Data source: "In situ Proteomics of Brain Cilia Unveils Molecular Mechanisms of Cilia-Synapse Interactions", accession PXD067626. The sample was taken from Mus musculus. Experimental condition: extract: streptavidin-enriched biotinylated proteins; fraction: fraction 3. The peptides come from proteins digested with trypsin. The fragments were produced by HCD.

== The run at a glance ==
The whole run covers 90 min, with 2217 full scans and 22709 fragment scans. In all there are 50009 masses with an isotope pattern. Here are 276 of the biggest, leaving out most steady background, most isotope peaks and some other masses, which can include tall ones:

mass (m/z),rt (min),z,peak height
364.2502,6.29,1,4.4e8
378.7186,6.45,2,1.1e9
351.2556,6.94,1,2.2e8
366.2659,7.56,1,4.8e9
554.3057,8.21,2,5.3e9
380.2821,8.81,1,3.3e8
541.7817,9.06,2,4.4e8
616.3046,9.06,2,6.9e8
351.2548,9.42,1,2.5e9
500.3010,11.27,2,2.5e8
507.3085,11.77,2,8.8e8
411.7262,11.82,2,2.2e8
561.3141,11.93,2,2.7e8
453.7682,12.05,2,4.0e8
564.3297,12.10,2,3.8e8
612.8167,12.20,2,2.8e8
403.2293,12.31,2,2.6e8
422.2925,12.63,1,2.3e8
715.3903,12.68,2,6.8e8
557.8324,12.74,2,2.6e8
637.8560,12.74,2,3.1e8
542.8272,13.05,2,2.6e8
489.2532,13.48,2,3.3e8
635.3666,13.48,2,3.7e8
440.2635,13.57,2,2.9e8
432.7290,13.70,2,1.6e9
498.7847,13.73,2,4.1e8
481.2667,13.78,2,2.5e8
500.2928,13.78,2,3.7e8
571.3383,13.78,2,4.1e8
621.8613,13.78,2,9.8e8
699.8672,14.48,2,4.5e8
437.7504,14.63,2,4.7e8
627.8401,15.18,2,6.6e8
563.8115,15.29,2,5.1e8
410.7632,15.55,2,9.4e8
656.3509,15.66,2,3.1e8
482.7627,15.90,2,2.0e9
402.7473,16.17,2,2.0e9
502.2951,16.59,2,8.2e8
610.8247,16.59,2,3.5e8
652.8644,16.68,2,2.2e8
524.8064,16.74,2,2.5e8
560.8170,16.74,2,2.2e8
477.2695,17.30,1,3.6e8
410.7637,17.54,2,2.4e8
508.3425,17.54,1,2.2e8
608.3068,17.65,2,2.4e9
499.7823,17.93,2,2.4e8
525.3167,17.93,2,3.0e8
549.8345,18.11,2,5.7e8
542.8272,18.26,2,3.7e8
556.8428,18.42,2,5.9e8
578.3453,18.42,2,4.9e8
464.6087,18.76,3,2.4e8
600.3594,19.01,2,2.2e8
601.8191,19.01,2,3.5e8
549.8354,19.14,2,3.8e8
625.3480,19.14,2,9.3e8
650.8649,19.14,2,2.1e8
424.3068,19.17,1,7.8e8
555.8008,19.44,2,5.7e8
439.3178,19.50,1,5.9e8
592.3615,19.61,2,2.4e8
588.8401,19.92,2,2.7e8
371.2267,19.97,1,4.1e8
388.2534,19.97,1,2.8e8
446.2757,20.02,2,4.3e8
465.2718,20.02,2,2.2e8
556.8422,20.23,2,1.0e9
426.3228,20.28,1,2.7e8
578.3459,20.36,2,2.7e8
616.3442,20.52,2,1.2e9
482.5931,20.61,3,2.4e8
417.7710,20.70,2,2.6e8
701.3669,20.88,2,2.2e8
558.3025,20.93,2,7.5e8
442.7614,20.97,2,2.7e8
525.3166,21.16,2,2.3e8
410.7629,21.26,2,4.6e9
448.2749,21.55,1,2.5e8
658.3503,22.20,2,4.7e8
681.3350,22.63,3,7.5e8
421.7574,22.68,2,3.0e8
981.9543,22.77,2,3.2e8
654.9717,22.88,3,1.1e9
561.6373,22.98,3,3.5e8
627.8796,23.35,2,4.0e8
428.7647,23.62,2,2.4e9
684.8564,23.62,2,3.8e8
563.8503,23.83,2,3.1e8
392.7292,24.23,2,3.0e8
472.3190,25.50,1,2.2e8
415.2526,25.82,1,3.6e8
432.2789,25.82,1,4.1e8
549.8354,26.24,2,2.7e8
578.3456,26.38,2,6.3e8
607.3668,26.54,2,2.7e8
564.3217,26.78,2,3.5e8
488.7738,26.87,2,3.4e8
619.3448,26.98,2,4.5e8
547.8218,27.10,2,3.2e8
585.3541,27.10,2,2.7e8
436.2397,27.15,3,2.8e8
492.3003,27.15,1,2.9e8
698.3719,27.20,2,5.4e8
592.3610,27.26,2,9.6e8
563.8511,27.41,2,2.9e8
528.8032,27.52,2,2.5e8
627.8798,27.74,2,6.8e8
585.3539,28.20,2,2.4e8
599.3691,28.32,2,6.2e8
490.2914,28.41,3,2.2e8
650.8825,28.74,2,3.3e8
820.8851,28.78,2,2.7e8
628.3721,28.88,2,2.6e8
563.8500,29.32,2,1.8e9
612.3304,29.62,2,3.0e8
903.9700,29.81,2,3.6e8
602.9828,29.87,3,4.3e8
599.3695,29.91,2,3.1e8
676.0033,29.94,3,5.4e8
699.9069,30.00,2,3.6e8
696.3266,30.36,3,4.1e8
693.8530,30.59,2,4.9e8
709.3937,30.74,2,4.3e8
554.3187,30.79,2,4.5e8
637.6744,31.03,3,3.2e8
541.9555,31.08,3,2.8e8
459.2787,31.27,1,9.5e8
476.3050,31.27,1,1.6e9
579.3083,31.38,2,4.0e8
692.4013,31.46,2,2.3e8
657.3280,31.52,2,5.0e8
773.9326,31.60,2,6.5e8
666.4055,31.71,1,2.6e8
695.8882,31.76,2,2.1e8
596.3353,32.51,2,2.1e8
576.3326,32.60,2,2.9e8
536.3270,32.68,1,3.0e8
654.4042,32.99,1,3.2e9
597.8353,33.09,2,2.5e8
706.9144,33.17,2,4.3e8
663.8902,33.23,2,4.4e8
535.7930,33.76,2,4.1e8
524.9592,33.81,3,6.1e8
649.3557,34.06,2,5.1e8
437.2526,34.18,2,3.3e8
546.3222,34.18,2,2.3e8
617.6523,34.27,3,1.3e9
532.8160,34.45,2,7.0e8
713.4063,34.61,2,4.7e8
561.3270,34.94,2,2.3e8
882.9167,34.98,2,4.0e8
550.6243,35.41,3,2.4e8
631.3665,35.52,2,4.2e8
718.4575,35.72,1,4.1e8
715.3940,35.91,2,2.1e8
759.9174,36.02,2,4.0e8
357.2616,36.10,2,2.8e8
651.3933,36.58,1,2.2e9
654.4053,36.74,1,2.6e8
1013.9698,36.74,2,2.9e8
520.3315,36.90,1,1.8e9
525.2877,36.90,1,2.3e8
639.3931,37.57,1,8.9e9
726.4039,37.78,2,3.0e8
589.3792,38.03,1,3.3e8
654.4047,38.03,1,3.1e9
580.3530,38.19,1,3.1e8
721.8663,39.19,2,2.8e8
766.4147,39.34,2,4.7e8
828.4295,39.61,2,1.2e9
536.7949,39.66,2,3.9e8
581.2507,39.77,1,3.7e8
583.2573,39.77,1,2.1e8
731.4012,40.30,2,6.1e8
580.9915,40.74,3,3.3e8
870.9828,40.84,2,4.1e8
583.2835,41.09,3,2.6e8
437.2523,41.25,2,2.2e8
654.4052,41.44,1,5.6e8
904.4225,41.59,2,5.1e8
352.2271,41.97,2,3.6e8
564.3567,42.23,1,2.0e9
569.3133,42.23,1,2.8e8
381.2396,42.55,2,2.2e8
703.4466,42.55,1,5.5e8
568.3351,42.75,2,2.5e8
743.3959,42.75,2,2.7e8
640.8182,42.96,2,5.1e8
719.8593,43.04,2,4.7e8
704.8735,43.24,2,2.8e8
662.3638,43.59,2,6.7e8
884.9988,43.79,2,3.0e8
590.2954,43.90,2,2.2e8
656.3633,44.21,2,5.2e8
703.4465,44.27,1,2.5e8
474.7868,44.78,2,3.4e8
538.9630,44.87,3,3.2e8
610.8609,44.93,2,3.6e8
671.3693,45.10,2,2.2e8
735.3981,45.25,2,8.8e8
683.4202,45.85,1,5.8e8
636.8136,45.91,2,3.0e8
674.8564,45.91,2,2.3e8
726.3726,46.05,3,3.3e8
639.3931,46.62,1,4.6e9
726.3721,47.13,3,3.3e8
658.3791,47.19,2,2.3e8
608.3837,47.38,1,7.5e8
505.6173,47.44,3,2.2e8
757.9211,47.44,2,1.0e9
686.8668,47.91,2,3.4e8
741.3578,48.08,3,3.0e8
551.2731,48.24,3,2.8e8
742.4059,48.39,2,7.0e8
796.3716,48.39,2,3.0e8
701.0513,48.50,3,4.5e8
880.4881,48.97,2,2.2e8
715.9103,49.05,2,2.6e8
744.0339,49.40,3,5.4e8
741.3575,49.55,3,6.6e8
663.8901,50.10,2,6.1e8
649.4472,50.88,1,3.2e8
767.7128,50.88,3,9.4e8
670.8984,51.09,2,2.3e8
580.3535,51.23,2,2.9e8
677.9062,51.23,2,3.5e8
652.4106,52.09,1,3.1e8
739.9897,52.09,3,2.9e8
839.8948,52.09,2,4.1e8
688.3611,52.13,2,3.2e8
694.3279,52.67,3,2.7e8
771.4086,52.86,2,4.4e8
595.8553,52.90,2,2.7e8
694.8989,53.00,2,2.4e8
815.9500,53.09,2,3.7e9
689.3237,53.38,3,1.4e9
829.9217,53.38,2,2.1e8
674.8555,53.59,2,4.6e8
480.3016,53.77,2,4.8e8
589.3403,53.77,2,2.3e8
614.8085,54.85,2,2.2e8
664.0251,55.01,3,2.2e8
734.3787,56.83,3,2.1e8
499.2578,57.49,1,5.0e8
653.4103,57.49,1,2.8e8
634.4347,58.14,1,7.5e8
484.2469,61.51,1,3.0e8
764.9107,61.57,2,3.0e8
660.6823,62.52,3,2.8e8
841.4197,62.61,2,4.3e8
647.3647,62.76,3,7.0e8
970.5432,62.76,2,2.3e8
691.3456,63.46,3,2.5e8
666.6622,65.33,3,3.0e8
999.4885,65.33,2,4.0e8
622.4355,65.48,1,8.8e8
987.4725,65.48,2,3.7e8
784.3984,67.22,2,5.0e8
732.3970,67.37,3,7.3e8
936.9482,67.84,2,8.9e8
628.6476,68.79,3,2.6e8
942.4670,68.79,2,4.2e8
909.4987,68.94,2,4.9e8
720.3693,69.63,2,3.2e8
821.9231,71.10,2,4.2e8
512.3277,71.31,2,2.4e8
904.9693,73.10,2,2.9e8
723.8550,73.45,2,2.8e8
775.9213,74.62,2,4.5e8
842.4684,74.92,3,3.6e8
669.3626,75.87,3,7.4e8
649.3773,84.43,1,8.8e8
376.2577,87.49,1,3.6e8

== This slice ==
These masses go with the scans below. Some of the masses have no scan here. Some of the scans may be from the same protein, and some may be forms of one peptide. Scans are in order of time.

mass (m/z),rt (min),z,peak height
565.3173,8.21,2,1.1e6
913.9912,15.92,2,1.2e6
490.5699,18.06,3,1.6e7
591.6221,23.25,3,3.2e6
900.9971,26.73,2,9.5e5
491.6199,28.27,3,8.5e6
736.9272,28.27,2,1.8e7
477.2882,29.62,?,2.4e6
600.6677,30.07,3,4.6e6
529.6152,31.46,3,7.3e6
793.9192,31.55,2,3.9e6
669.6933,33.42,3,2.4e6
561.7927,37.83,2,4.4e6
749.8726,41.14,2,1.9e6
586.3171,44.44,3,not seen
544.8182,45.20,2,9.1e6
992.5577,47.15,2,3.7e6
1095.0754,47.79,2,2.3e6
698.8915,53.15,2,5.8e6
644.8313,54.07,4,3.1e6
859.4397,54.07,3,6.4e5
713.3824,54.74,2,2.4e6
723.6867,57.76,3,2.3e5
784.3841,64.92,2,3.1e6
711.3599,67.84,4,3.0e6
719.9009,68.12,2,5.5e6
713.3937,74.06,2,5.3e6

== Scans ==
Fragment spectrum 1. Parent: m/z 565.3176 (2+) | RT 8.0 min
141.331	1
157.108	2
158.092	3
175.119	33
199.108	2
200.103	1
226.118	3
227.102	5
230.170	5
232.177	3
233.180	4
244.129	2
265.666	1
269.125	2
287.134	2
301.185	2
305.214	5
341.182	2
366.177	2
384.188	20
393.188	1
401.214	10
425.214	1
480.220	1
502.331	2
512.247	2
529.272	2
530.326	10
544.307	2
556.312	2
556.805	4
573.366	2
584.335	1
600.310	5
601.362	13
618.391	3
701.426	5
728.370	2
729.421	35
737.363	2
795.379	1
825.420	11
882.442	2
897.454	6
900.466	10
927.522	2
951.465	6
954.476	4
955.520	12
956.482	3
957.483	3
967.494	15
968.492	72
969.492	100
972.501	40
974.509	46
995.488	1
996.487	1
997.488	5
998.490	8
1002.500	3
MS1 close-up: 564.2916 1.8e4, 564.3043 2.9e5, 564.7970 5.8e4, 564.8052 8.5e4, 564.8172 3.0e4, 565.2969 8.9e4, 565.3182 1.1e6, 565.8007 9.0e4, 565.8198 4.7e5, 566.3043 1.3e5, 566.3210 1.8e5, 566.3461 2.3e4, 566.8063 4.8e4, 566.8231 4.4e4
Fragment assignments:
175.119,y1
401.214,y3
529.272,y4
600.310,y5
728.370,y6
530.326,b2
601.362,b3
729.421,b4
955.520,b6
157.108,y1-H2O
158.092,y1-NH3
287.134,y2-NH3
384.188,y3-NH3
512.247,y4-NH3
584.335,b3-NH3
502.331,a2
573.366,a3
701.426,a4
927.522,a6
556.312,parent-H2O^2
556.805,parent-NH3^2
425.214,int(QAQP)
305.214,cleaved tag
Plausible peptides:
1. (tmtpro)-PQAQPER	0.99
From: Ferrochelatase, mitochondrial (Fech, P22315)

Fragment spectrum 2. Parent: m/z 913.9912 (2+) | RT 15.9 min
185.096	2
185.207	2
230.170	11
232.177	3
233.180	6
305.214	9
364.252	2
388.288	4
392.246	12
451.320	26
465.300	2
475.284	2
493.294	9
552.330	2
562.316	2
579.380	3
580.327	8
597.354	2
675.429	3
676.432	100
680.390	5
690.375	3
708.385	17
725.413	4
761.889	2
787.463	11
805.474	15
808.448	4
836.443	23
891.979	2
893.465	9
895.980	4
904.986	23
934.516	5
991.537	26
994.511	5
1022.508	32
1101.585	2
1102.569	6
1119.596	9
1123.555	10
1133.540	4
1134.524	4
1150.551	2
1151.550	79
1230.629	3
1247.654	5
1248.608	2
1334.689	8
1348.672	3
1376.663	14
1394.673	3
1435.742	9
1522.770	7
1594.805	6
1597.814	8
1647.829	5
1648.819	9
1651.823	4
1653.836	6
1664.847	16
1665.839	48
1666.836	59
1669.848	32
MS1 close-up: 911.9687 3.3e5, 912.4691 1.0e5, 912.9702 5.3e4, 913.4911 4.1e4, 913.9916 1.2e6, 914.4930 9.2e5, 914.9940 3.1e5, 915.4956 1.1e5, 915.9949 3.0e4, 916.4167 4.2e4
Fragment assignments:
451.320,y1
579.380,y2
676.432,y3
805.474,y4
934.516,y5
991.537,y6
1119.596,y7
1247.654,y8
1334.689,y9
1435.742,y10
392.246,b1
493.294,b2
580.327,b3
708.385,b4
836.443,b5
893.465,b6
1022.508,b7
1151.550,b8
1248.608,b9
1376.663,b10
787.463,y4-H2O
1101.585,y7-H2O
1102.569,y7-NH3
1230.629,y8-NH3
475.284,b2-H2O
562.316,b3-H2O
690.375,b4-H2O
1133.540,b8-H2O
1134.524,b8-NH3
364.252,a1
465.300,a2
552.330,a3
680.390,a4
808.448,a5
994.511,a7
1123.555,a8
1348.672,a10
904.986,parent-H2O^2
305.214,cleaved tag
Plausible peptides:
1. (tmtpro)-STSQQGEEPQK(tmtpro)	0.99
From: Synapsin-3 (Syn3, Q8JZP2)

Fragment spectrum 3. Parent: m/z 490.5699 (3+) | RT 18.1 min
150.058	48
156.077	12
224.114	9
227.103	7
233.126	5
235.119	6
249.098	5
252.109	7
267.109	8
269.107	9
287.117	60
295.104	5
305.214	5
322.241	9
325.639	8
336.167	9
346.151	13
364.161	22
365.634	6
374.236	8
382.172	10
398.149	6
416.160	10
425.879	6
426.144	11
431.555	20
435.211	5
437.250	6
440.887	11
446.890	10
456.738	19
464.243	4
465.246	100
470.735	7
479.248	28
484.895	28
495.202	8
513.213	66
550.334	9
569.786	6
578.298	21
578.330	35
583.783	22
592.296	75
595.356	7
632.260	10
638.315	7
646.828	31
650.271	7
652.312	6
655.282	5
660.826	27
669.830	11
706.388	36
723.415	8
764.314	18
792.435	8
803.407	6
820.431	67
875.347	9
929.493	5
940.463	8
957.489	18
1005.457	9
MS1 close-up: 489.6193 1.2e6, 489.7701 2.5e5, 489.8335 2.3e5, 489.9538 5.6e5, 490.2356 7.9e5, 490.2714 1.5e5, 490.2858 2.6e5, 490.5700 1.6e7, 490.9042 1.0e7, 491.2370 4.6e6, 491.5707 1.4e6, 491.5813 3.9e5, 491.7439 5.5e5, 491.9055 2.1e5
Fragment assignments:
150.058,y1
287.117,y2
416.160,y3
513.213,y4
650.271,y5
325.639,y5^2
764.314,y6
1005.457,y8
465.246,b1
578.330,b2
706.388,b3
820.431,b4
957.489,b5
479.248,b5^2
592.296,b7^2
660.826,b8^2
269.107,y2-H2O
398.149,y3-H2O
495.202,y4-H2O
632.260,y5-H2O
875.347,y7-NH3
803.407,b4-NH3
940.463,b5-NH3
470.735,b5-NH3^2
583.783,b7-NH3^2
652.312,b8-NH3^2
437.250,a1
550.334,a2
792.435,a4
929.493,a5
484.895,parent-NH3^3
224.114,int(NH-CO)
227.103,int(PE)
235.119,int(HP)
249.098,int(EH-H2O)
252.109,int(NH)
267.109,int(EH)
346.151,int(HPE-H2O)
364.161,int(HPE)
305.214,cleaved tag
Plausible peptides:
1. (tmtpro)-C(cam)LQNHPEHM	0.99
From: Glycerol-3-phosphate dehydrogenase [NAD(+)], cytoplasmic (Gpd1, P13707)

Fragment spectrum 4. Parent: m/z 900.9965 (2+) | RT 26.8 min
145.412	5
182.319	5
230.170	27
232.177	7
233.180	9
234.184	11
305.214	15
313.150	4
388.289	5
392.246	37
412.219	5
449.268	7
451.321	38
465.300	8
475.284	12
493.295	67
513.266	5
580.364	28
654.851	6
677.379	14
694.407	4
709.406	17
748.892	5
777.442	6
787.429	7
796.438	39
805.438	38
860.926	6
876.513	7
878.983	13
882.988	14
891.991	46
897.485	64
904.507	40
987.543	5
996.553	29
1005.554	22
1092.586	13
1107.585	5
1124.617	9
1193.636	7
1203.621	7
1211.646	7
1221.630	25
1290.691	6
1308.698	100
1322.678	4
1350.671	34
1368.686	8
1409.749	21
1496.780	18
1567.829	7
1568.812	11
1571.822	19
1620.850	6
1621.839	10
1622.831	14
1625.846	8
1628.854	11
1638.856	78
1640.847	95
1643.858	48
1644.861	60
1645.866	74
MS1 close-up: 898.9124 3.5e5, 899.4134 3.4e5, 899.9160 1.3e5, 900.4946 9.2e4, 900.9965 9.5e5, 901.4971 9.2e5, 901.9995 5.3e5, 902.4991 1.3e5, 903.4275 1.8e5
Fragment assignments:
451.321,y1
580.364,y2
709.406,y3
796.438,y4
897.485,y5
996.553,y6
1124.617,y7
1211.646,y8
1308.698,y9
654.851,y9^2
1409.749,y10
392.246,b1
493.295,b2
677.379,b4
805.438,b5
904.507,b6
1005.554,b7
1092.586,b8
1221.630,b9
1350.671,b10
1107.585,y7-NH3
1193.636,y8-H2O
1290.691,y9-H2O
475.284,b2-H2O
787.429,b5-H2O
987.543,b7-H2O
1203.621,b9-H2O
465.300,a2
777.442,a5
876.513,a6
1322.678,a10
891.991,parent-H2O^2
313.150,int(PSQ)
412.219,int(PSQV)
513.266,int(PSQVT)
305.214,cleaved tag
Plausible peptides:
1. (tmtpro)-STPSQVTSEEK(tmtpro)	0.99
From: Microtubule-associated protein 1A (Map1a, Q9QYR6)

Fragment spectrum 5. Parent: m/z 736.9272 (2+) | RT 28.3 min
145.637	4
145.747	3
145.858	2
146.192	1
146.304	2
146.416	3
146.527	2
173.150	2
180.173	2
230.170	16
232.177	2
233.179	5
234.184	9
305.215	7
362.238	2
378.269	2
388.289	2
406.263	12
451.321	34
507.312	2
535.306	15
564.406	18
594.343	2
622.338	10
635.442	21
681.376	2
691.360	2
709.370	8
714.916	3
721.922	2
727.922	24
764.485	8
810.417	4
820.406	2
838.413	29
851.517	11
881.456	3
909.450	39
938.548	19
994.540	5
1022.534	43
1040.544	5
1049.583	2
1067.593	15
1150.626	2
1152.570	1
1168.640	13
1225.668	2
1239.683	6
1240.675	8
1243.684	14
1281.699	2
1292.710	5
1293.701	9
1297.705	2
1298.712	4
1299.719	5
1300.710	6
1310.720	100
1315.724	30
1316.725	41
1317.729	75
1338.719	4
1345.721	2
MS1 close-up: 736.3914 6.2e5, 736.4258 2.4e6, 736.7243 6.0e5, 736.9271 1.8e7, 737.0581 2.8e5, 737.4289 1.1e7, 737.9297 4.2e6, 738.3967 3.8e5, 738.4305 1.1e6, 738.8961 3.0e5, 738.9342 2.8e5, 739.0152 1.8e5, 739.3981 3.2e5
Fragment assignments:
451.321,y1
564.406,y2
635.442,y3
764.485,y4
851.517,y5
938.548,y6
1067.593,y7
406.263,b1
535.306,b2
622.338,b3
709.370,b4
838.413,b5
909.450,b6
1022.534,b7
1049.583,y7-H2O
691.360,b4-H2O
820.406,b5-H2O
378.269,a1
507.312,a2
594.343,a3
681.376,a4
810.417,a5
881.456,a6
994.540,a7
727.922,parent-H2O^2
305.215,cleaved tag
Plausible peptides:
1. (tmtpro)-TESSEALK(tmtpro)	0.99
From: Microtubule-associated protein 1A (Map1a, Q9QYR6)

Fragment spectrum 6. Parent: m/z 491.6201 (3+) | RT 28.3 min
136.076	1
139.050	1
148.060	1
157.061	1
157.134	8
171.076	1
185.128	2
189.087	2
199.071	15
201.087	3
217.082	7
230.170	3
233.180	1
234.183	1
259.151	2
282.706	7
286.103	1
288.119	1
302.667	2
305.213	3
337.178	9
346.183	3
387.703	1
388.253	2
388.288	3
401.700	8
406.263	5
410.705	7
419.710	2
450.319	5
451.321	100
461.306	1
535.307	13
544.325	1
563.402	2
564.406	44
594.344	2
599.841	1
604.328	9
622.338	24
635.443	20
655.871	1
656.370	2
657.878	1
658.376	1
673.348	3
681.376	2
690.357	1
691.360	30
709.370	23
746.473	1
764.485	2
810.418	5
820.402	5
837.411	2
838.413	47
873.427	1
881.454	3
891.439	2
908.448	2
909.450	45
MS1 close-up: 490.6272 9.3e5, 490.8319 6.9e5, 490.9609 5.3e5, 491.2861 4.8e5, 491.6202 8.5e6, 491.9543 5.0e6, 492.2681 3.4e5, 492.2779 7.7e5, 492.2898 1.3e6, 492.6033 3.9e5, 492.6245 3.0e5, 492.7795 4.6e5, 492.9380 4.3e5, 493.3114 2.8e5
The same neutral mass as scan 5, in a different charge state and at about the same time. The peaks in common include that scan's b3, b4, b5, b6, y1, y2, y3 and y4.
Fragment assignments:
451.321,y1
564.406,y2
282.706,y2^2
635.443,y3
764.485,y4
406.263,b1
535.307,b2
622.338,b3
709.370,b4
838.413,b5
909.450,b6
746.473,y4-H2O
604.328,b3-H2O
691.360,b4-H2O
820.402,b5-H2O
891.439,b6-H2O
594.344,a3
681.376,a4
810.418,a5
881.454,a6
157.134,int(AL-CO)
185.128,int(AL)
189.087,int(ES-CO)
199.071,int(ES-H2O)
201.087,int(EA)
217.082,int(ES)
288.119,int(SEA)
305.213,cleaved tag
Plausible peptides:
1. (tmtpro)-TESSEALK(tmtpro)	0.99
From: Microtubule-associated protein 1A (Map1a, Q9QYR6)

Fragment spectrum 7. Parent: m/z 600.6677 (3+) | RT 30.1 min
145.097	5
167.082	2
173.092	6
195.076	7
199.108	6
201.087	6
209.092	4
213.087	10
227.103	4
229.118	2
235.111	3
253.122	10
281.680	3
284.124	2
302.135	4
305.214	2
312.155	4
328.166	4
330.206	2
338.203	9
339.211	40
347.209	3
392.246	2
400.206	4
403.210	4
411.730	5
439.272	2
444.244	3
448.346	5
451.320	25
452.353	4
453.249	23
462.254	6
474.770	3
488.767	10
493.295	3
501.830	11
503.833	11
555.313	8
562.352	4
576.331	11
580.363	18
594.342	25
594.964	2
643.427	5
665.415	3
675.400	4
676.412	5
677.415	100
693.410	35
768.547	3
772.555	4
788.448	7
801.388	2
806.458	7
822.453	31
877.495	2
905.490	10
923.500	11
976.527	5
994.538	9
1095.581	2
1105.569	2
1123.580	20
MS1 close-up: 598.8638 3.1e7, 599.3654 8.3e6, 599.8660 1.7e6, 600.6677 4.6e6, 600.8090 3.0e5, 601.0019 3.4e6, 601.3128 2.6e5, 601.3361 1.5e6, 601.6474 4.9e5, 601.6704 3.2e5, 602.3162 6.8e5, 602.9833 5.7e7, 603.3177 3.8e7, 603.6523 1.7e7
Fragment assignments:
451.320,y1
580.363,y2
677.415,y3
339.211,y3^2
806.458,y4
877.495,y5
392.246,b1
493.295,b2
594.342,b3
693.410,b4
822.453,b5
923.500,b6
994.538,b7
1123.580,b8
562.352,y2-H2O
281.680,y2-H2O^2
330.206,y3-H2O^2
788.448,y4-H2O
576.331,b3-H2O
675.400,b4-H2O
905.490,b6-H2O
976.527,b7-H2O
1105.569,b8-H2O
665.415,a4
1095.581,a8
145.097,int(TA-CO)
173.092,int(TA)
199.108,int(EP-CO)
201.087,int(AE)
209.092,int(EP-H2O)
227.103,int(EP)
229.118,int(VE)
284.124,int(ETA-H2O)
302.135,int(ETA)
305.214,cleaved tag
Plausible peptides:
1. (tmtpro)-STTVETAEPEK(tmtpro)	0.99
From: Rab GDP dissociation inhibitor alpha (Gdi1, P50396)

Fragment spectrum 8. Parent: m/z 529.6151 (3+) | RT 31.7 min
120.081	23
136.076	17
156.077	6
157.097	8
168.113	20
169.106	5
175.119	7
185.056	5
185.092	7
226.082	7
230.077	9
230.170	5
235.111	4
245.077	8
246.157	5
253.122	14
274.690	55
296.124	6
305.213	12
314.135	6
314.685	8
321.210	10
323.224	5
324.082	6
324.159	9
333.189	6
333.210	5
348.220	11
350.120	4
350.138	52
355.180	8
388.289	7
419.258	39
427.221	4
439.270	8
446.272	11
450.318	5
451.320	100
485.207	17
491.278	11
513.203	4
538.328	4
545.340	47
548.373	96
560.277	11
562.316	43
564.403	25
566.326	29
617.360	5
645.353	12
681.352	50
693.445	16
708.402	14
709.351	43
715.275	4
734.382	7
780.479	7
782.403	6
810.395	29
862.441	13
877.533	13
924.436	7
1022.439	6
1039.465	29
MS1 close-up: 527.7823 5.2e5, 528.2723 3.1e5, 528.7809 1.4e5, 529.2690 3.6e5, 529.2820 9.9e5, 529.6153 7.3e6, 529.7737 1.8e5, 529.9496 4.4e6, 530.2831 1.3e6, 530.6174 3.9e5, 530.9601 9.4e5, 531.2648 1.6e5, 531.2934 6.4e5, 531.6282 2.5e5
Fragment assignments:
451.320,y1
548.373,y2
274.690,y2^2
419.258,b1
566.326,b2
681.352,b3
810.395,b4
924.436,b5
1039.465,b6
1022.439,b6-NH3
538.328,a2
782.403,a4
230.077,int(ND)
245.077,int(DE)
120.081,Imm-F
305.213,cleaved tag
Plausible peptides:
1. (tmtpro)-NFDENDPK(tmtpro)	0.99
From: Rab GDP dissociation inhibitor alpha (Gdi1, P50396)

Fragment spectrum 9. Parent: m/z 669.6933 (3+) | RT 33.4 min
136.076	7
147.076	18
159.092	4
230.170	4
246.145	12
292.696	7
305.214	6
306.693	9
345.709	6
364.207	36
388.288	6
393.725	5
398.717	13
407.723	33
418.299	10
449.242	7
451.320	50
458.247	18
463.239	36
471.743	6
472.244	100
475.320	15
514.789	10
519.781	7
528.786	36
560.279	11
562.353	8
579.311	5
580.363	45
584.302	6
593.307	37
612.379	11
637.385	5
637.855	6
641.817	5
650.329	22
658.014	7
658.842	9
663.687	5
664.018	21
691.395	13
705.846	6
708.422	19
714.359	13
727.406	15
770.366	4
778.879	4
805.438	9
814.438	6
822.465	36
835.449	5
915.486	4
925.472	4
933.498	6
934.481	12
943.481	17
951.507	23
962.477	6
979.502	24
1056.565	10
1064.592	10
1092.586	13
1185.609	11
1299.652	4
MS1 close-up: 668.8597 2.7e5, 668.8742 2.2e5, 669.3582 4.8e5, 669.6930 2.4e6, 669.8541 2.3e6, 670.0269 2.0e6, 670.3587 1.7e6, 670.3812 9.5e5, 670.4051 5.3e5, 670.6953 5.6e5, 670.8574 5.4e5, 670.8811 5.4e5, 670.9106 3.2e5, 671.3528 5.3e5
Fragment assignments:
451.320,y1
580.363,y2
708.422,y3
822.465,y4
951.507,y5
1064.592,y6
418.299,b1
475.320,b2
612.379,b3
306.693,b3^2
727.406,b4
364.207,b4^2
814.438,b5
407.723,b5^2
943.481,b6
472.244,b6^2
1056.565,b7
528.786,b7^2
1185.609,b8
593.307,b8^2
1299.652,b9
650.329,b9^2
714.359,b10^2
778.879,b11^2
562.353,y2-H2O
691.395,y3-NH3
345.709,y3-H2O^2
805.438,y4-NH3
933.498,y5-H2O
934.481,y5-NH3
398.717,b5-H2O^2
925.472,b6-H2O
463.239,b6-H2O^2
519.781,b7-H2O^2
584.302,b8-H2O^2
641.817,b9-NH3^2
705.846,b10-NH3^2
770.366,b11-NH3^2
915.486,a6
663.687,parent-H2O^3
664.018,parent-NH3^3
305.214,cleaved tag
Plausible peptides:
1. (tmtpro)-IGHDSELENQEK(tmtpro)	0.99
From: Cytoplasmic dynein 1 intermediate chain 1 (Dync1i1, O88485)

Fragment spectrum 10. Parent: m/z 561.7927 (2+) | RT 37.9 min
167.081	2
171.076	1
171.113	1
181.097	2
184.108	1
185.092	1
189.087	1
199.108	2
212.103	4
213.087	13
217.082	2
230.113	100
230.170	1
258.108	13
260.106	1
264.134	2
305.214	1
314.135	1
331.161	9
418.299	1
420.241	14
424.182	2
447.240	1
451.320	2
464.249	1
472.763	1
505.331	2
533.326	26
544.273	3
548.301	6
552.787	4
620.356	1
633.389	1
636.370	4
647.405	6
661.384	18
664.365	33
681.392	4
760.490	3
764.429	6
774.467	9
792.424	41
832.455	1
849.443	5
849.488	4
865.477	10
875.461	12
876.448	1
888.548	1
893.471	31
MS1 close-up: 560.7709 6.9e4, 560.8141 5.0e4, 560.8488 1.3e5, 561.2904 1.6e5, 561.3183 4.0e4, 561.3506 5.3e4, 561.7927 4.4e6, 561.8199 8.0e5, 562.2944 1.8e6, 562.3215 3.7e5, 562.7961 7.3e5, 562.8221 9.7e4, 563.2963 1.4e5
Fragment assignments:
230.113,y2
331.161,y3
420.241,b1
533.326,b2
664.365,b3
792.424,b4
893.471,b5
212.103,y2-H2O
213.087,y2-NH3
314.135,y3-NH3
875.461,b5-H2O
876.448,b5-NH3
505.331,a2
636.370,a3
764.429,a4
865.477,a5
552.787,parent-H2O^2
171.113,int(TP-CO)
181.097,int(TP-H2O)
199.108,int(TP)
260.106,int(MQ)
305.214,cleaved tag
Plausible peptides:
1. (tmtpro)-DLMQTPN	0.95
From: Glycerol-3-phosphate dehydrogenase [NAD(+)], cytoplasmic (Gpd1, P13707)

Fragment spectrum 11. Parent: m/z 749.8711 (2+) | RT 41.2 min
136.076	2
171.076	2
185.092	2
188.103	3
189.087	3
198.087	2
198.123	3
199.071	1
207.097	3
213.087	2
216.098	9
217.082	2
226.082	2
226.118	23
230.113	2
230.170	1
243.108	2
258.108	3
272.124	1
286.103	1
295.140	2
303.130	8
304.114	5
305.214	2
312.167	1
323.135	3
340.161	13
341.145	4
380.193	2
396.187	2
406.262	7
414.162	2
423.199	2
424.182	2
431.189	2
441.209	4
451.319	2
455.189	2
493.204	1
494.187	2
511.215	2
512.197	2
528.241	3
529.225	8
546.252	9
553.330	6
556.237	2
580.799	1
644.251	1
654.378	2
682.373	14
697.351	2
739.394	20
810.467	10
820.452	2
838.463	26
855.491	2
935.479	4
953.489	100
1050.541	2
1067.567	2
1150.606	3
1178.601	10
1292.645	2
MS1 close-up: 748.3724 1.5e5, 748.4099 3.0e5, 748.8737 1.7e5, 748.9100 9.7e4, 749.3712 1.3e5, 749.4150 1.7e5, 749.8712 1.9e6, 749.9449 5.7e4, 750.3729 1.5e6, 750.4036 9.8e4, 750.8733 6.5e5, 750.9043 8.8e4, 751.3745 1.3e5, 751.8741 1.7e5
Fragment assignments:
207.097,y2
546.252,y5
406.262,b1
553.330,b2
682.373,b3
739.394,b4
838.463,b5
953.489,b6
1050.541,b7
1178.601,b8
1292.645,b9
189.087,y2-H2O
303.130,y3-H2O
304.114,y3-NH3
431.189,y4-H2O
528.241,y5-H2O
529.225,y5-NH3
644.251,y6-NH3
820.452,b5-H2O
935.479,b6-H2O
654.378,a3
810.467,a5
1150.606,a8
185.092,int(DP-CO)
188.103,int(NT-CO)
198.087,int(NT-H2O)
198.123,int(PQ-CO)
213.087,int(DP)
216.098,int(NT)
226.118,int(PQ)
243.108,int(QN)
272.124,int(GVD)
340.161,int(PQN)
341.145,int(DPQ)
441.209,int(PQNT)
455.189,int(DPQN)
305.214,cleaved tag
Plausible peptides:
1. (tmtpro)-TFEGVDPQNTS	0.99
From: Rab GDP dissociation inhibitor alpha (Gdi1, P50396)

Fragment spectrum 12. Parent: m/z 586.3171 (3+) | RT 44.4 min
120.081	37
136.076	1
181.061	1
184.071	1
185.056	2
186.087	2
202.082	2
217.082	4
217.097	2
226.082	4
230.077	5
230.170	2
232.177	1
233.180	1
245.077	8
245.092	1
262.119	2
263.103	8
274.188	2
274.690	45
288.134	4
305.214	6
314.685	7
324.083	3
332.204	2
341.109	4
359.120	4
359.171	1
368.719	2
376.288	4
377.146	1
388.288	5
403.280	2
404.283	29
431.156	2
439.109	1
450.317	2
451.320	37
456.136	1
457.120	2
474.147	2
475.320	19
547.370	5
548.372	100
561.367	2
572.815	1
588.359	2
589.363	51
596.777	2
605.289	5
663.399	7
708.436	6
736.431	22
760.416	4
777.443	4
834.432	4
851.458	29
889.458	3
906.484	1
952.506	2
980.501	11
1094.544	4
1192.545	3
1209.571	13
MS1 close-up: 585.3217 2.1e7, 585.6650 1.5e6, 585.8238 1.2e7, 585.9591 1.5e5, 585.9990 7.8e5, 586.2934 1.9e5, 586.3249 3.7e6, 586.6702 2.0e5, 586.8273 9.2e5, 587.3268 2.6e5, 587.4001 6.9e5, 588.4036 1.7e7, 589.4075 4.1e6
Against scan 8, the neutral mass is about 170.11 Da heavier. The peaks in common include scan 8's y1, y2 and y2^2. Moved by the same mass: that scan's b1 to 589.363 (b3 here), b2 to 736.431 (b4 here), b3 to 851.458 (b5 here), b4 to 980.501 (b6 here), b5 to 1094.544 (b7 here).
Fragment assignments:
451.320,y1
548.372,y2
274.690,y2^2
663.399,y3
332.204,y3^2
777.443,y4
906.484,y5
404.283,b1
475.320,b2
589.363,b3
736.431,b4
851.458,b5
980.501,b6
1094.544,b7
1209.571,b8
760.416,y4-NH3
889.458,y5-NH3
834.432,b5-NH3
1192.545,b8-NH3
376.288,a1
561.367,a3
708.436,a4
952.506,a6
186.087,int(AN)
202.082,int(ND-CO)
217.082,int(DE-CO)
230.077,int(ND)
245.077,int(DE)
262.119,int(NF)
263.103,int(FD)
341.109,int(DEN-H2O)
359.120,int(DEN)
377.146,int(NFD)
474.147,int(DEND)
120.081,Imm-F
305.214,cleaved tag
Plausible peptides:
1. (tmtpro)-VANFDENDPK(tmtpro)	0.99
From: Rab GDP dissociation inhibitor alpha (Gdi1, P50396)

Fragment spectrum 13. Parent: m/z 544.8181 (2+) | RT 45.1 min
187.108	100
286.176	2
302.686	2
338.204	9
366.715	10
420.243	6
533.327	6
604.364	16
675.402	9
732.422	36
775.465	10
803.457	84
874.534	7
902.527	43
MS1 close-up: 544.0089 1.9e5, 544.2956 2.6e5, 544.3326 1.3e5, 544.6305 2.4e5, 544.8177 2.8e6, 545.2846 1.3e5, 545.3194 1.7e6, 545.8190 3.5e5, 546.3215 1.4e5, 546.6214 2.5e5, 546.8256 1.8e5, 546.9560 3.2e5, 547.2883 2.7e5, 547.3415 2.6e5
Fragment assignments:
187.108,y2
286.176,y3
420.243,b1
533.327,b2
604.364,b3
675.402,b4
732.422,b5
803.457,b6
902.527,b7
775.465,a6
874.534,a7
Plausible peptides:
1. (tmtpro)-DLAAGAVPA	0.99
From: Microtubule-associated protein 1A (Map1a, Q9QYR6)

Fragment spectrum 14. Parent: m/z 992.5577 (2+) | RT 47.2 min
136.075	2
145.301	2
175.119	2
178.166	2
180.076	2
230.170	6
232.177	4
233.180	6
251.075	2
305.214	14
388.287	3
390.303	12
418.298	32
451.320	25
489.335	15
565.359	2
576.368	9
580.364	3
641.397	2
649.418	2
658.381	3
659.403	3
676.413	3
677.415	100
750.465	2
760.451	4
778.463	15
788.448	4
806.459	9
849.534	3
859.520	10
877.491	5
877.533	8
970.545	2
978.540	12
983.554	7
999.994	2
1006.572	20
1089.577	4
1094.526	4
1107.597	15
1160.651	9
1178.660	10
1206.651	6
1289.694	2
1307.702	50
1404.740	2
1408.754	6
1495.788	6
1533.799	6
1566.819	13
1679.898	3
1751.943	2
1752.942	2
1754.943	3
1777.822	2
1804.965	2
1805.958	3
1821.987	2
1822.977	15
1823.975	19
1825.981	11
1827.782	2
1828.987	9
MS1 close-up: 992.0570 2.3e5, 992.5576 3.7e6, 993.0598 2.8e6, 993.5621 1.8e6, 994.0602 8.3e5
Against scan 7, the neutral mass is about 184.12 Da heavier. The peaks in common include that scan's y1, y2, y4 and y5. Shifted by that mass: scan 7's b1 to 576.368 (b3 here), b2 to 677.415 (b4 here), b3 to 778.463 (b5 here), b4 to 877.533 (b6 here), b5 to 1006.572 (b7 here).
Fragment assignments:
451.320,y1
580.364,y2
806.459,y4
877.491,y5
978.540,y6
1206.651,y8
1408.754,y10
1495.788,y11
1566.819,y12
418.298,b1
489.335,b2
576.368,b3
677.415,b4
778.463,b5
877.533,b6
1006.572,b7
1178.660,b9
1307.702,b10
1533.799,b12
788.448,y4-H2O
1089.577,y7-H2O
659.403,b4-H2O
760.451,b5-H2O
859.520,b6-H2O
1160.651,b9-H2O
1289.694,b10-H2O
390.303,a1
649.418,a4
750.465,a5
849.534,a6
983.554,parent-H2O^2
305.214,cleaved tag
Plausible peptides:
1. (tmtpro)-IASTTVETAEPEK(tmtpro)	0.99
From: Rab GDP dissociation inhibitor alpha (Gdi1, P50396)

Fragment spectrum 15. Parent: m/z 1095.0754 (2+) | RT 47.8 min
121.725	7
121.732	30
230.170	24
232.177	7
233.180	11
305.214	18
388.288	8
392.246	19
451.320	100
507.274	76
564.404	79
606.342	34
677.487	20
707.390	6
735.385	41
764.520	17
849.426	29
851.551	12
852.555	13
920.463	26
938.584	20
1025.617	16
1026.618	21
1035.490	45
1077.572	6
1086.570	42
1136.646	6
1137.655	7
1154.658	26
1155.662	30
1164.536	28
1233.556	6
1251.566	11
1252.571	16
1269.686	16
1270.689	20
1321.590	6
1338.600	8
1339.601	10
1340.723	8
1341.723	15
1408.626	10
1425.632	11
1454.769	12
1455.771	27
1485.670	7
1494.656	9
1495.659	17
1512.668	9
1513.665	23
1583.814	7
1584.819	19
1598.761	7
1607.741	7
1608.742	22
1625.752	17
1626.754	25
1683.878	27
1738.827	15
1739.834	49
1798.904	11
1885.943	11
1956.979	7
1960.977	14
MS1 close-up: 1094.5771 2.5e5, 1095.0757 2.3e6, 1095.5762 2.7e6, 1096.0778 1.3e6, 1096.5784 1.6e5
Fragment assignments:
451.320,y1
564.404,y2
677.487,y3
764.520,y4
851.551,y5
938.584,y6
1025.617,y7
1154.658,y8
1269.686,y9
1340.723,y10
1454.769,y11
1583.814,y12
392.246,b1
507.274,b2
606.342,b3
735.385,b4
849.426,b5
920.463,b6
1035.490,b7
1164.536,b8
1251.566,b9
1338.600,b10
1425.632,b11
1512.668,b12
1625.752,b13
1738.827,b14
1136.646,y8-H2O
1233.556,b9-H2O
1494.656,b12-H2O
1607.741,b13-H2O
707.390,a4
1086.570,parent-NH3^2
305.214,cleaved tag
1137.655,y8-H2O isotope
1155.662,y8 isotope
1252.571,b9 isotope
1270.689,y9 isotope
1339.601,b10 isotope
1495.659,b12-H2O isotope
1626.754,b13 isotope
Plausible peptides:
1. (tmtpro)-SDVENADESSSSILK(tmtpro)	0.99
From: Anion exchange protein (Slc4a4, E9Q8N8)

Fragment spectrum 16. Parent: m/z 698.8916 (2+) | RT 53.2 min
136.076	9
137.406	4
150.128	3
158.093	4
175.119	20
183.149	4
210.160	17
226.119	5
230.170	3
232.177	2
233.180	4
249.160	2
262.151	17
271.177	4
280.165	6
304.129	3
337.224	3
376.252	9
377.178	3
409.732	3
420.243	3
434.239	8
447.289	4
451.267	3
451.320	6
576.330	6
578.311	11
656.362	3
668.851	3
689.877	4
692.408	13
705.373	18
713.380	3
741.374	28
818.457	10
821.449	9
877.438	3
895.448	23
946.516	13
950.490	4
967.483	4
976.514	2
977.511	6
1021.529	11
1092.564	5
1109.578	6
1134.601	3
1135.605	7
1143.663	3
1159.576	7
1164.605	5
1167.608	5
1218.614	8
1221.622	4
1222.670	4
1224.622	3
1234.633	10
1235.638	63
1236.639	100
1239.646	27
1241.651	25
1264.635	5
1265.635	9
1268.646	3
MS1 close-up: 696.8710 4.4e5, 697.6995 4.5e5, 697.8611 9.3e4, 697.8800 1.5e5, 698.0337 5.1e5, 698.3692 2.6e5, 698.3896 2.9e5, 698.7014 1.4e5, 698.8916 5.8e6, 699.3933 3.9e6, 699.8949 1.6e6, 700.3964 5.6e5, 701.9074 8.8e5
Fragment assignments:
175.119,y1
451.267,y3
692.408,y5
821.449,y6
950.490,y7
1021.529,y8
376.252,b1
447.289,b2
576.330,b3
705.373,b4
818.457,b5
946.516,b6
1109.578,b7
1222.670,b8
158.093,y1-NH3
271.177,y2-NH3
434.239,y3-NH3
136.076,Imm-Y
Plausible peptides:
1. (tmtpro)-AAEELQYLR	0.99
From: Sorting nexin-13 (Snx13, Q6PHS6)

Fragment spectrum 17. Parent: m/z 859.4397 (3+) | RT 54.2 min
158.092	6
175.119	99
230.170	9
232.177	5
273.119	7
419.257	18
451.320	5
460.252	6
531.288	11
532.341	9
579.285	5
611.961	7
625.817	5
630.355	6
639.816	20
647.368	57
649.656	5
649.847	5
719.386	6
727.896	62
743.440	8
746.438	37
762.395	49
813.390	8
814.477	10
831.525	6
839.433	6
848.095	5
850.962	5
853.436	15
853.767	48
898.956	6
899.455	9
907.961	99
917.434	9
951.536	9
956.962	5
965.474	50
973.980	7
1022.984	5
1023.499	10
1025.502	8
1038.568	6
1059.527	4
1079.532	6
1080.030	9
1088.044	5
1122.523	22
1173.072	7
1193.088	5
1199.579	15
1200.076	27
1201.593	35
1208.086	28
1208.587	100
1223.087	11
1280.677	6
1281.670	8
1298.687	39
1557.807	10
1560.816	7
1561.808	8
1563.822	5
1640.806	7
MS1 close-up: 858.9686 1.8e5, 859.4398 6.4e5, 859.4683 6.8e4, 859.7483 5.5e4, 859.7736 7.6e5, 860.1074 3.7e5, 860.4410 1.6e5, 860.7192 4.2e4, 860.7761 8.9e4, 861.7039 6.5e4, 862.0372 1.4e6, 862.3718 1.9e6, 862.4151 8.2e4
Fragment assignments:
175.119,y1
460.252,y4
531.288,y5
630.355,y6
743.440,y7
814.477,y8
951.536,y9
1038.568,y10
1298.687,y12
649.847,y12^2
727.896,y13^2
907.961,y17^2
965.474,y18^2
1022.984,y19^2
1079.532,y20^2
419.257,b1
532.341,b2
647.368,b3
762.395,b4
1122.523,b8
639.816,b9^2
813.390,b12^2
917.434,b14^2
973.980,b15^2
1201.593,b20^2
158.092,y1-NH3
273.119,y2-NH3
1280.677,y12-H2O
719.386,y13-NH3^2
898.956,y17-H2O^2
899.455,y17-NH3^2
956.962,y18-NH3^2
1193.088,b20-NH3^2
853.436,parent-H2O^3
853.767,parent-NH3^3
1080.030,y20^2 isotope
1281.670,y12-H2O isotope
Plausible peptides:
1. (tmtpro)-NIDDGTSDRPYSHALVAGIDR	0.99
From: Large ribosomal subunit protein eL27 (Rpl27, P61358)

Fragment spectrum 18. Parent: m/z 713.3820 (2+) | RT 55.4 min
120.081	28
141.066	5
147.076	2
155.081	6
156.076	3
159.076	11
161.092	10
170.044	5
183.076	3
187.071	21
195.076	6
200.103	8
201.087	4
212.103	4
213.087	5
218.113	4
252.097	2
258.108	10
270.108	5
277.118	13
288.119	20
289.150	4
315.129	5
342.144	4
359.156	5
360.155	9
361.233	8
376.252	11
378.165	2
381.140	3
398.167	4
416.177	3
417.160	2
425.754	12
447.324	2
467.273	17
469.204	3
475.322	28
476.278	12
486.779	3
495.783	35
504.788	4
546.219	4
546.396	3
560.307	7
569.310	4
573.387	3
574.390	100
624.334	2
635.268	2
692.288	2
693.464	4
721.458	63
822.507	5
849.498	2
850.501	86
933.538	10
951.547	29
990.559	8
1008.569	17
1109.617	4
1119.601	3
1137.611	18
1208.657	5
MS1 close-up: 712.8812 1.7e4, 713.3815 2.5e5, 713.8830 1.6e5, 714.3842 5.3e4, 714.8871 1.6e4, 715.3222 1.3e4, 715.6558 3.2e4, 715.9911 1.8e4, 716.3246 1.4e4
Fragment assignments:
161.092,y2
218.113,y3
289.150,y4
376.252,b1
475.322,b2
574.390,b3
721.458,b4
850.501,b5
951.547,b6
1008.569,b7
1137.611,b8
1208.657,b9
200.103,y3-H2O
933.538,b6-H2O
990.559,b7-H2O
1119.601,b8-H2O
447.324,a2
546.396,a3
693.464,a4
822.507,a5
1109.617,a8
141.066,int(TG-H2O)
159.076,int(TG)
183.076,int(EA-H2O)
187.071,int(GE)
201.087,int(EA)
258.108,int(GEA)
270.108,int(ETG-H2O)
277.118,int(FE)
288.119,int(ETG)
315.129,int(GEAG)
359.156,int(TGEA)
360.155,int(FET-H2O)
378.165,int(FET)
417.160,int(ETGE)
120.081,Imm-F
Plausible peptides:
1. (tmtpro)-AVVFETGEAGAA	0.99
From: Microtubule-associated protein 1A (Map1a, Q9QYR6)

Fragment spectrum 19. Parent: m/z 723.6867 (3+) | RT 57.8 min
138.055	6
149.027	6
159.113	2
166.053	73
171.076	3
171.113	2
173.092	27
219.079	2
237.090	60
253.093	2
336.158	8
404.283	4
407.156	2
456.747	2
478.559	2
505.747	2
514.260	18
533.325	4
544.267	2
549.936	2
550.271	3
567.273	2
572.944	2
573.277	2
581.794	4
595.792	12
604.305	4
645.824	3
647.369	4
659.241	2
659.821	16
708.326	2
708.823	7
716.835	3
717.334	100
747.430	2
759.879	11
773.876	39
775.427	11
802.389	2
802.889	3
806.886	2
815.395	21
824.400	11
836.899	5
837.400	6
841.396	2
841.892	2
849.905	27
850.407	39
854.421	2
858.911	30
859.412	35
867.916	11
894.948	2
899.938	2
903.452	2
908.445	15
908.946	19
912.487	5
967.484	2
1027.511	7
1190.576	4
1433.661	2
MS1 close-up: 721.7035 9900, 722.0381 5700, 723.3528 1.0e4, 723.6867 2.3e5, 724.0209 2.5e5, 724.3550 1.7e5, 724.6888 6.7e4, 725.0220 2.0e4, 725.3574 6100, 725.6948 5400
Fragment assignments:
166.053,y1
237.090,y2
336.158,y3
404.283,b1
533.325,b2
647.369,b3
775.427,b4
912.487,b5
456.747,b5^2
1027.511,b6
514.260,b6^2
1190.576,b7
595.792,b7^2
659.821,b8^2
1433.661,b9
717.334,b9^2
773.876,b10^2
824.400,b11^2
867.916,b12^2
173.092,y2-CH4SO
219.079,y2-H2O
505.747,b6-NH3^2
708.326,b9-H2O^2
708.823,b9-NH3^2
815.395,b11-H2O^2
858.911,b12-H2O^2
908.445,b13-H2O^2
747.430,a4
171.113,int(VA)
253.093,int(HD)
407.156,int(DYQ)
859.412,b12-H2O^2 isotope
908.946,b13-H2O^2 isotope
Plausible peptides:
1. (tmtpro)-VENQHDYQDITSVVAM(ox)	0.99
From: Synapsin-3 (Syn3, Q8JZP2)

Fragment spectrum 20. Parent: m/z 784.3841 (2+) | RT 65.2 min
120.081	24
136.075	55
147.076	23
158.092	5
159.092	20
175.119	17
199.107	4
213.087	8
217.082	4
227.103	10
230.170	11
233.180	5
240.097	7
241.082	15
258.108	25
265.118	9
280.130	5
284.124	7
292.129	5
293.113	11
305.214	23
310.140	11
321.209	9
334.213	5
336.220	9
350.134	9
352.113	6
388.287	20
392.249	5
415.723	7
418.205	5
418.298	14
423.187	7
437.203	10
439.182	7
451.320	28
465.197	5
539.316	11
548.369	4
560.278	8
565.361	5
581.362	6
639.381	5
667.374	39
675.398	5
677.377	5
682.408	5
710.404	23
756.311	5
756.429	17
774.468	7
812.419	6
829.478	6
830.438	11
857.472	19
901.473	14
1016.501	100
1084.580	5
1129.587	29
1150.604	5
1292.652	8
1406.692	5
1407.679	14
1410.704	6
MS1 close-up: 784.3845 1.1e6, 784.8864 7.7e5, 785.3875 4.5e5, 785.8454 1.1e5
Fragment assignments:
147.076,y1
439.182,y3
392.249,b1
539.316,b2
667.374,b3
830.438,b4
901.473,b5
1016.501,b6
1129.587,b7
1292.652,b8
258.108,y2-H2O
812.419,b4-H2O
639.381,a3
265.118,int(YE-CO)
292.129,int(QY)
293.113,int(YE)
350.134,int(YAD)
120.081,Imm-F
136.075,Imm-Y
305.214,cleaved tag
Plausible peptides:
1. (tmtpro)-SFQYADIYEQ	0.99
From: Microtubule-associated protein 1A (Map1a, Q9QYR6)

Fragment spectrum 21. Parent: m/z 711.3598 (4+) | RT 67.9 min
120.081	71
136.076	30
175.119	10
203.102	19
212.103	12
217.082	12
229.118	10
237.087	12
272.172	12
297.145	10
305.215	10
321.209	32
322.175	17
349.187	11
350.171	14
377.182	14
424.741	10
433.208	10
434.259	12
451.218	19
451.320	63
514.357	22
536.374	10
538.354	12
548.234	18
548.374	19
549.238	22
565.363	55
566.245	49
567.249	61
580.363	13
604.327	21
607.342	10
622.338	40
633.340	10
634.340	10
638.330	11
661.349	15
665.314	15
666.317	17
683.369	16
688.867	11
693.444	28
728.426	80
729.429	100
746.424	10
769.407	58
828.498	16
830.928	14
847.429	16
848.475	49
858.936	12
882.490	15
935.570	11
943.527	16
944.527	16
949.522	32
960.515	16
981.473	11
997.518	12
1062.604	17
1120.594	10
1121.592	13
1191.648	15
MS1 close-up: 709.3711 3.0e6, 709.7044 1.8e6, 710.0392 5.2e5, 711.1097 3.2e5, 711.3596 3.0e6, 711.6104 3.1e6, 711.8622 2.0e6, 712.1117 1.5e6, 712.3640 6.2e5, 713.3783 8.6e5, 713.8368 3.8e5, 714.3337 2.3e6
Fragment assignments:
175.119,y1
272.172,y2
848.475,y7
424.741,y7^2
949.522,y8
1062.604,y9
1191.648,y10
858.936,y15^2
434.259,b1
622.338,b3
769.407,b4
882.490,b5
997.518,b6
604.327,b3-H2O
120.081,Imm-F
305.215,cleaved tag
Plausible peptides:
1. (tmtpro)-ESTFLDEGPNEQEITPLQHTPR	0.99
From: Microtubule-associated protein 1A (Map1a, Q9QYR6)

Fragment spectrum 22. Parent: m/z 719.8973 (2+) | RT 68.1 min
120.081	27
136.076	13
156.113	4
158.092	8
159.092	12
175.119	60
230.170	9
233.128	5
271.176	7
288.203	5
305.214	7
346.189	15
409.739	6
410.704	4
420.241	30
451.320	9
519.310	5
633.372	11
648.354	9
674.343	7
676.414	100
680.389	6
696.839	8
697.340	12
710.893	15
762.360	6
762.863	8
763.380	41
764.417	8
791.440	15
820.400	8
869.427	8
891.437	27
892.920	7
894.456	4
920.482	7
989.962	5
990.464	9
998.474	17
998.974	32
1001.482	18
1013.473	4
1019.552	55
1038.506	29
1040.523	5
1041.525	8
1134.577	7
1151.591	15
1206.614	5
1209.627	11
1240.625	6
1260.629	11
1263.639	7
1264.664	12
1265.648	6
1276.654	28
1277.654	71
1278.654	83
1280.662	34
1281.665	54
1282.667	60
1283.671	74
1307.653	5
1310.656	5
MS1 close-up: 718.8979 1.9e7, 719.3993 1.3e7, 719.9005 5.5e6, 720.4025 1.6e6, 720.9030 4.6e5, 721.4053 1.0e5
Fragment assignments:
175.119,y1
288.203,y2
676.414,y6
791.440,y7
920.482,y8
1019.552,y9
420.241,b1
519.310,b2
648.354,b3
763.380,b4
820.400,b5
891.437,b6
1038.506,b7
1151.591,b8
1264.664,b9
158.092,y1-NH3
271.176,y2-NH3
710.893,parent-H2O^2
120.081,Imm-F
305.214,cleaved tag
Plausible peptides:
1. (tmtpro)-DVEDGAFLLR	0.99
From: Sickle tail protein (Skt, A2AQ25)

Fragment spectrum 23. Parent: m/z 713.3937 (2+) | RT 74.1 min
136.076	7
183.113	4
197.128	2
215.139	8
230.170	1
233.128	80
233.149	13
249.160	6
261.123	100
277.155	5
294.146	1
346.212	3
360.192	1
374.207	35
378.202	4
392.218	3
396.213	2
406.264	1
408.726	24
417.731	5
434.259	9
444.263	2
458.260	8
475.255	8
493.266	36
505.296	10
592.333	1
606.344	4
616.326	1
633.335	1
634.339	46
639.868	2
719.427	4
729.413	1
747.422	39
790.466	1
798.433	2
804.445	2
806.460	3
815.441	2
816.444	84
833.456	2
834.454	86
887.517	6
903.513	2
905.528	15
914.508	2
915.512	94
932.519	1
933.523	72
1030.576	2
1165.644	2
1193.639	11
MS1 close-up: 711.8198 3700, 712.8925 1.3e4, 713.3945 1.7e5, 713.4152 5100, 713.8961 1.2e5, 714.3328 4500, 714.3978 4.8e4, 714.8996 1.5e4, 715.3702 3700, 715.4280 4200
Fragment assignments:
233.149,y2
396.213,y3
493.266,y4
592.333,y5
434.259,b1
505.296,b2
634.339,b3
747.422,b4
834.454,b5
933.523,b6
1030.576,b7
1193.639,b8
215.139,y2-H2O
378.202,y3-H2O
475.255,y4-H2O
616.326,b3-H2O
729.413,b4-H2O
816.444,b5-H2O
915.512,b6-H2O
406.264,a1
606.344,a3
719.427,a4
806.460,a5
905.528,a6
1165.644,a8
197.128,int(VP)
233.128,int(PY-CO)
249.160,int(YL-CO)
261.123,int(PY)
277.155,int(YL)
360.192,int(VPY)
374.207,int(PYL)
136.076,Imm-Y
Plausible peptides:
1. (tmtpro)-EAEISVPYLT	0.99
From: Microtubule-associated protein 1A (Map1a, Q9QYR6)

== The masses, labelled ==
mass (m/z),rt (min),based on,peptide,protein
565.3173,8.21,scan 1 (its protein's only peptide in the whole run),(tmtpro)-PQAQPER,Fech (rests on one peptide)
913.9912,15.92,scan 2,(tmtpro)-STSQQGEEPQK(tmtpro),Syn3
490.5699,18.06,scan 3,(tmtpro)-C(cam)LQNHPEHM,Gpd1
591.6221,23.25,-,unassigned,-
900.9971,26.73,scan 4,(tmtpro)-STPSQVTSEEK(tmtpro),Map1a
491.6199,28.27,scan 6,(tmtpro)-TESSEALK(tmtpro),Map1a
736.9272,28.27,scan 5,(tmtpro)-TESSEALK(tmtpro),Map1a
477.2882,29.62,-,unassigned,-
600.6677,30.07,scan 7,(tmtpro)-STTVETAEPEK(tmtpro),Gdi1
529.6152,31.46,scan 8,(tmtpro)-NFDENDPK(tmtpro),Gdi1
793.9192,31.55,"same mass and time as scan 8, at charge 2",(tmtpro)-NFDENDPK(tmtpro),Gdi1
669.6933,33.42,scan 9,(tmtpro)-IGHDSELENQEK(tmtpro),Dync1i1
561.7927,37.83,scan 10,(tmtpro)-DLMQTPN,Gpd1
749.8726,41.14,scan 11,(tmtpro)-TFEGVDPQNTS,Gdi1
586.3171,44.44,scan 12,(tmtpro)-VANFDENDPK(tmtpro),Gdi1
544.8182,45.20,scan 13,(tmtpro)-DLAAGAVPA,Map1a
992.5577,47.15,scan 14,(tmtpro)-IASTTVETAEPEK(tmtpro),Gdi1
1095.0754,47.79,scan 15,(tmtpro)-SDVENADESSSSILK(tmtpro),Slc4a4
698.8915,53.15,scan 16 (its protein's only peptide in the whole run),(tmtpro)-AAEELQYLR,Snx13 (rests on one peptide)
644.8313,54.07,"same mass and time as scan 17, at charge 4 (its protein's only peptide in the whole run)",(tmtpro)-NIDDGTSDRPYSHALVAGIDR,Rpl27 (rests on one peptide)
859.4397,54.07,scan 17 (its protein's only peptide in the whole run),(tmtpro)-NIDDGTSDRPYSHALVAGIDR,Rpl27 (rests on one peptide)
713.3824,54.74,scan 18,(tmtpro)-AVVFETGEAGAA,Map1a
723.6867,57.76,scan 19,(tmtpro)-VENQHDYQDITSVVAM(ox),Syn3
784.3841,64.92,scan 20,(tmtpro)-SFQYADIYEQ,Map1a
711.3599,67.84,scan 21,(tmtpro)-ESTFLDEGPNEQEITPLQHTPR,Map1a
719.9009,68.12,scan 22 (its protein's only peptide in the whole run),(tmtpro)-DVEDGAFLLR,Skt (rests on one peptide)
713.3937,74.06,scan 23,(tmtpro)-EAEISVPYLT,Map1a

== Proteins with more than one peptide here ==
- Scans 2 and 19: 2 peptides of Synapsin-3 (Syn3, Q8JZP2). These scans cover residues 260-275 and 517-527 of its 579 residues.
- Scans 3 and 10: 2 peptides of Glycerol-3-phosphate dehydrogenase [NAD(+)], cytoplasmic (Gpd1, P13707). These scans cover residues 179-185 and 341-349 of its 349 residues.
- Scans 4, 5, 6, 13, 18, 20, 21 and 23: 7 peptides of Microtubule-associated protein 1A (Map1a, Q9QYR6). These scans cover residues 236-245, 298-306, 382-389, 1090-1101, 1698-1719, 1935-1944 and 2623-2633 of its 2776 residues.
- Scans 7, 8, 11, 12 and 14: 5 peptides of Rab GDP dissociation inhibitor alpha (Gdi1, P50396). These scans cover residues 147-167 and 352-364 of its 447 residues.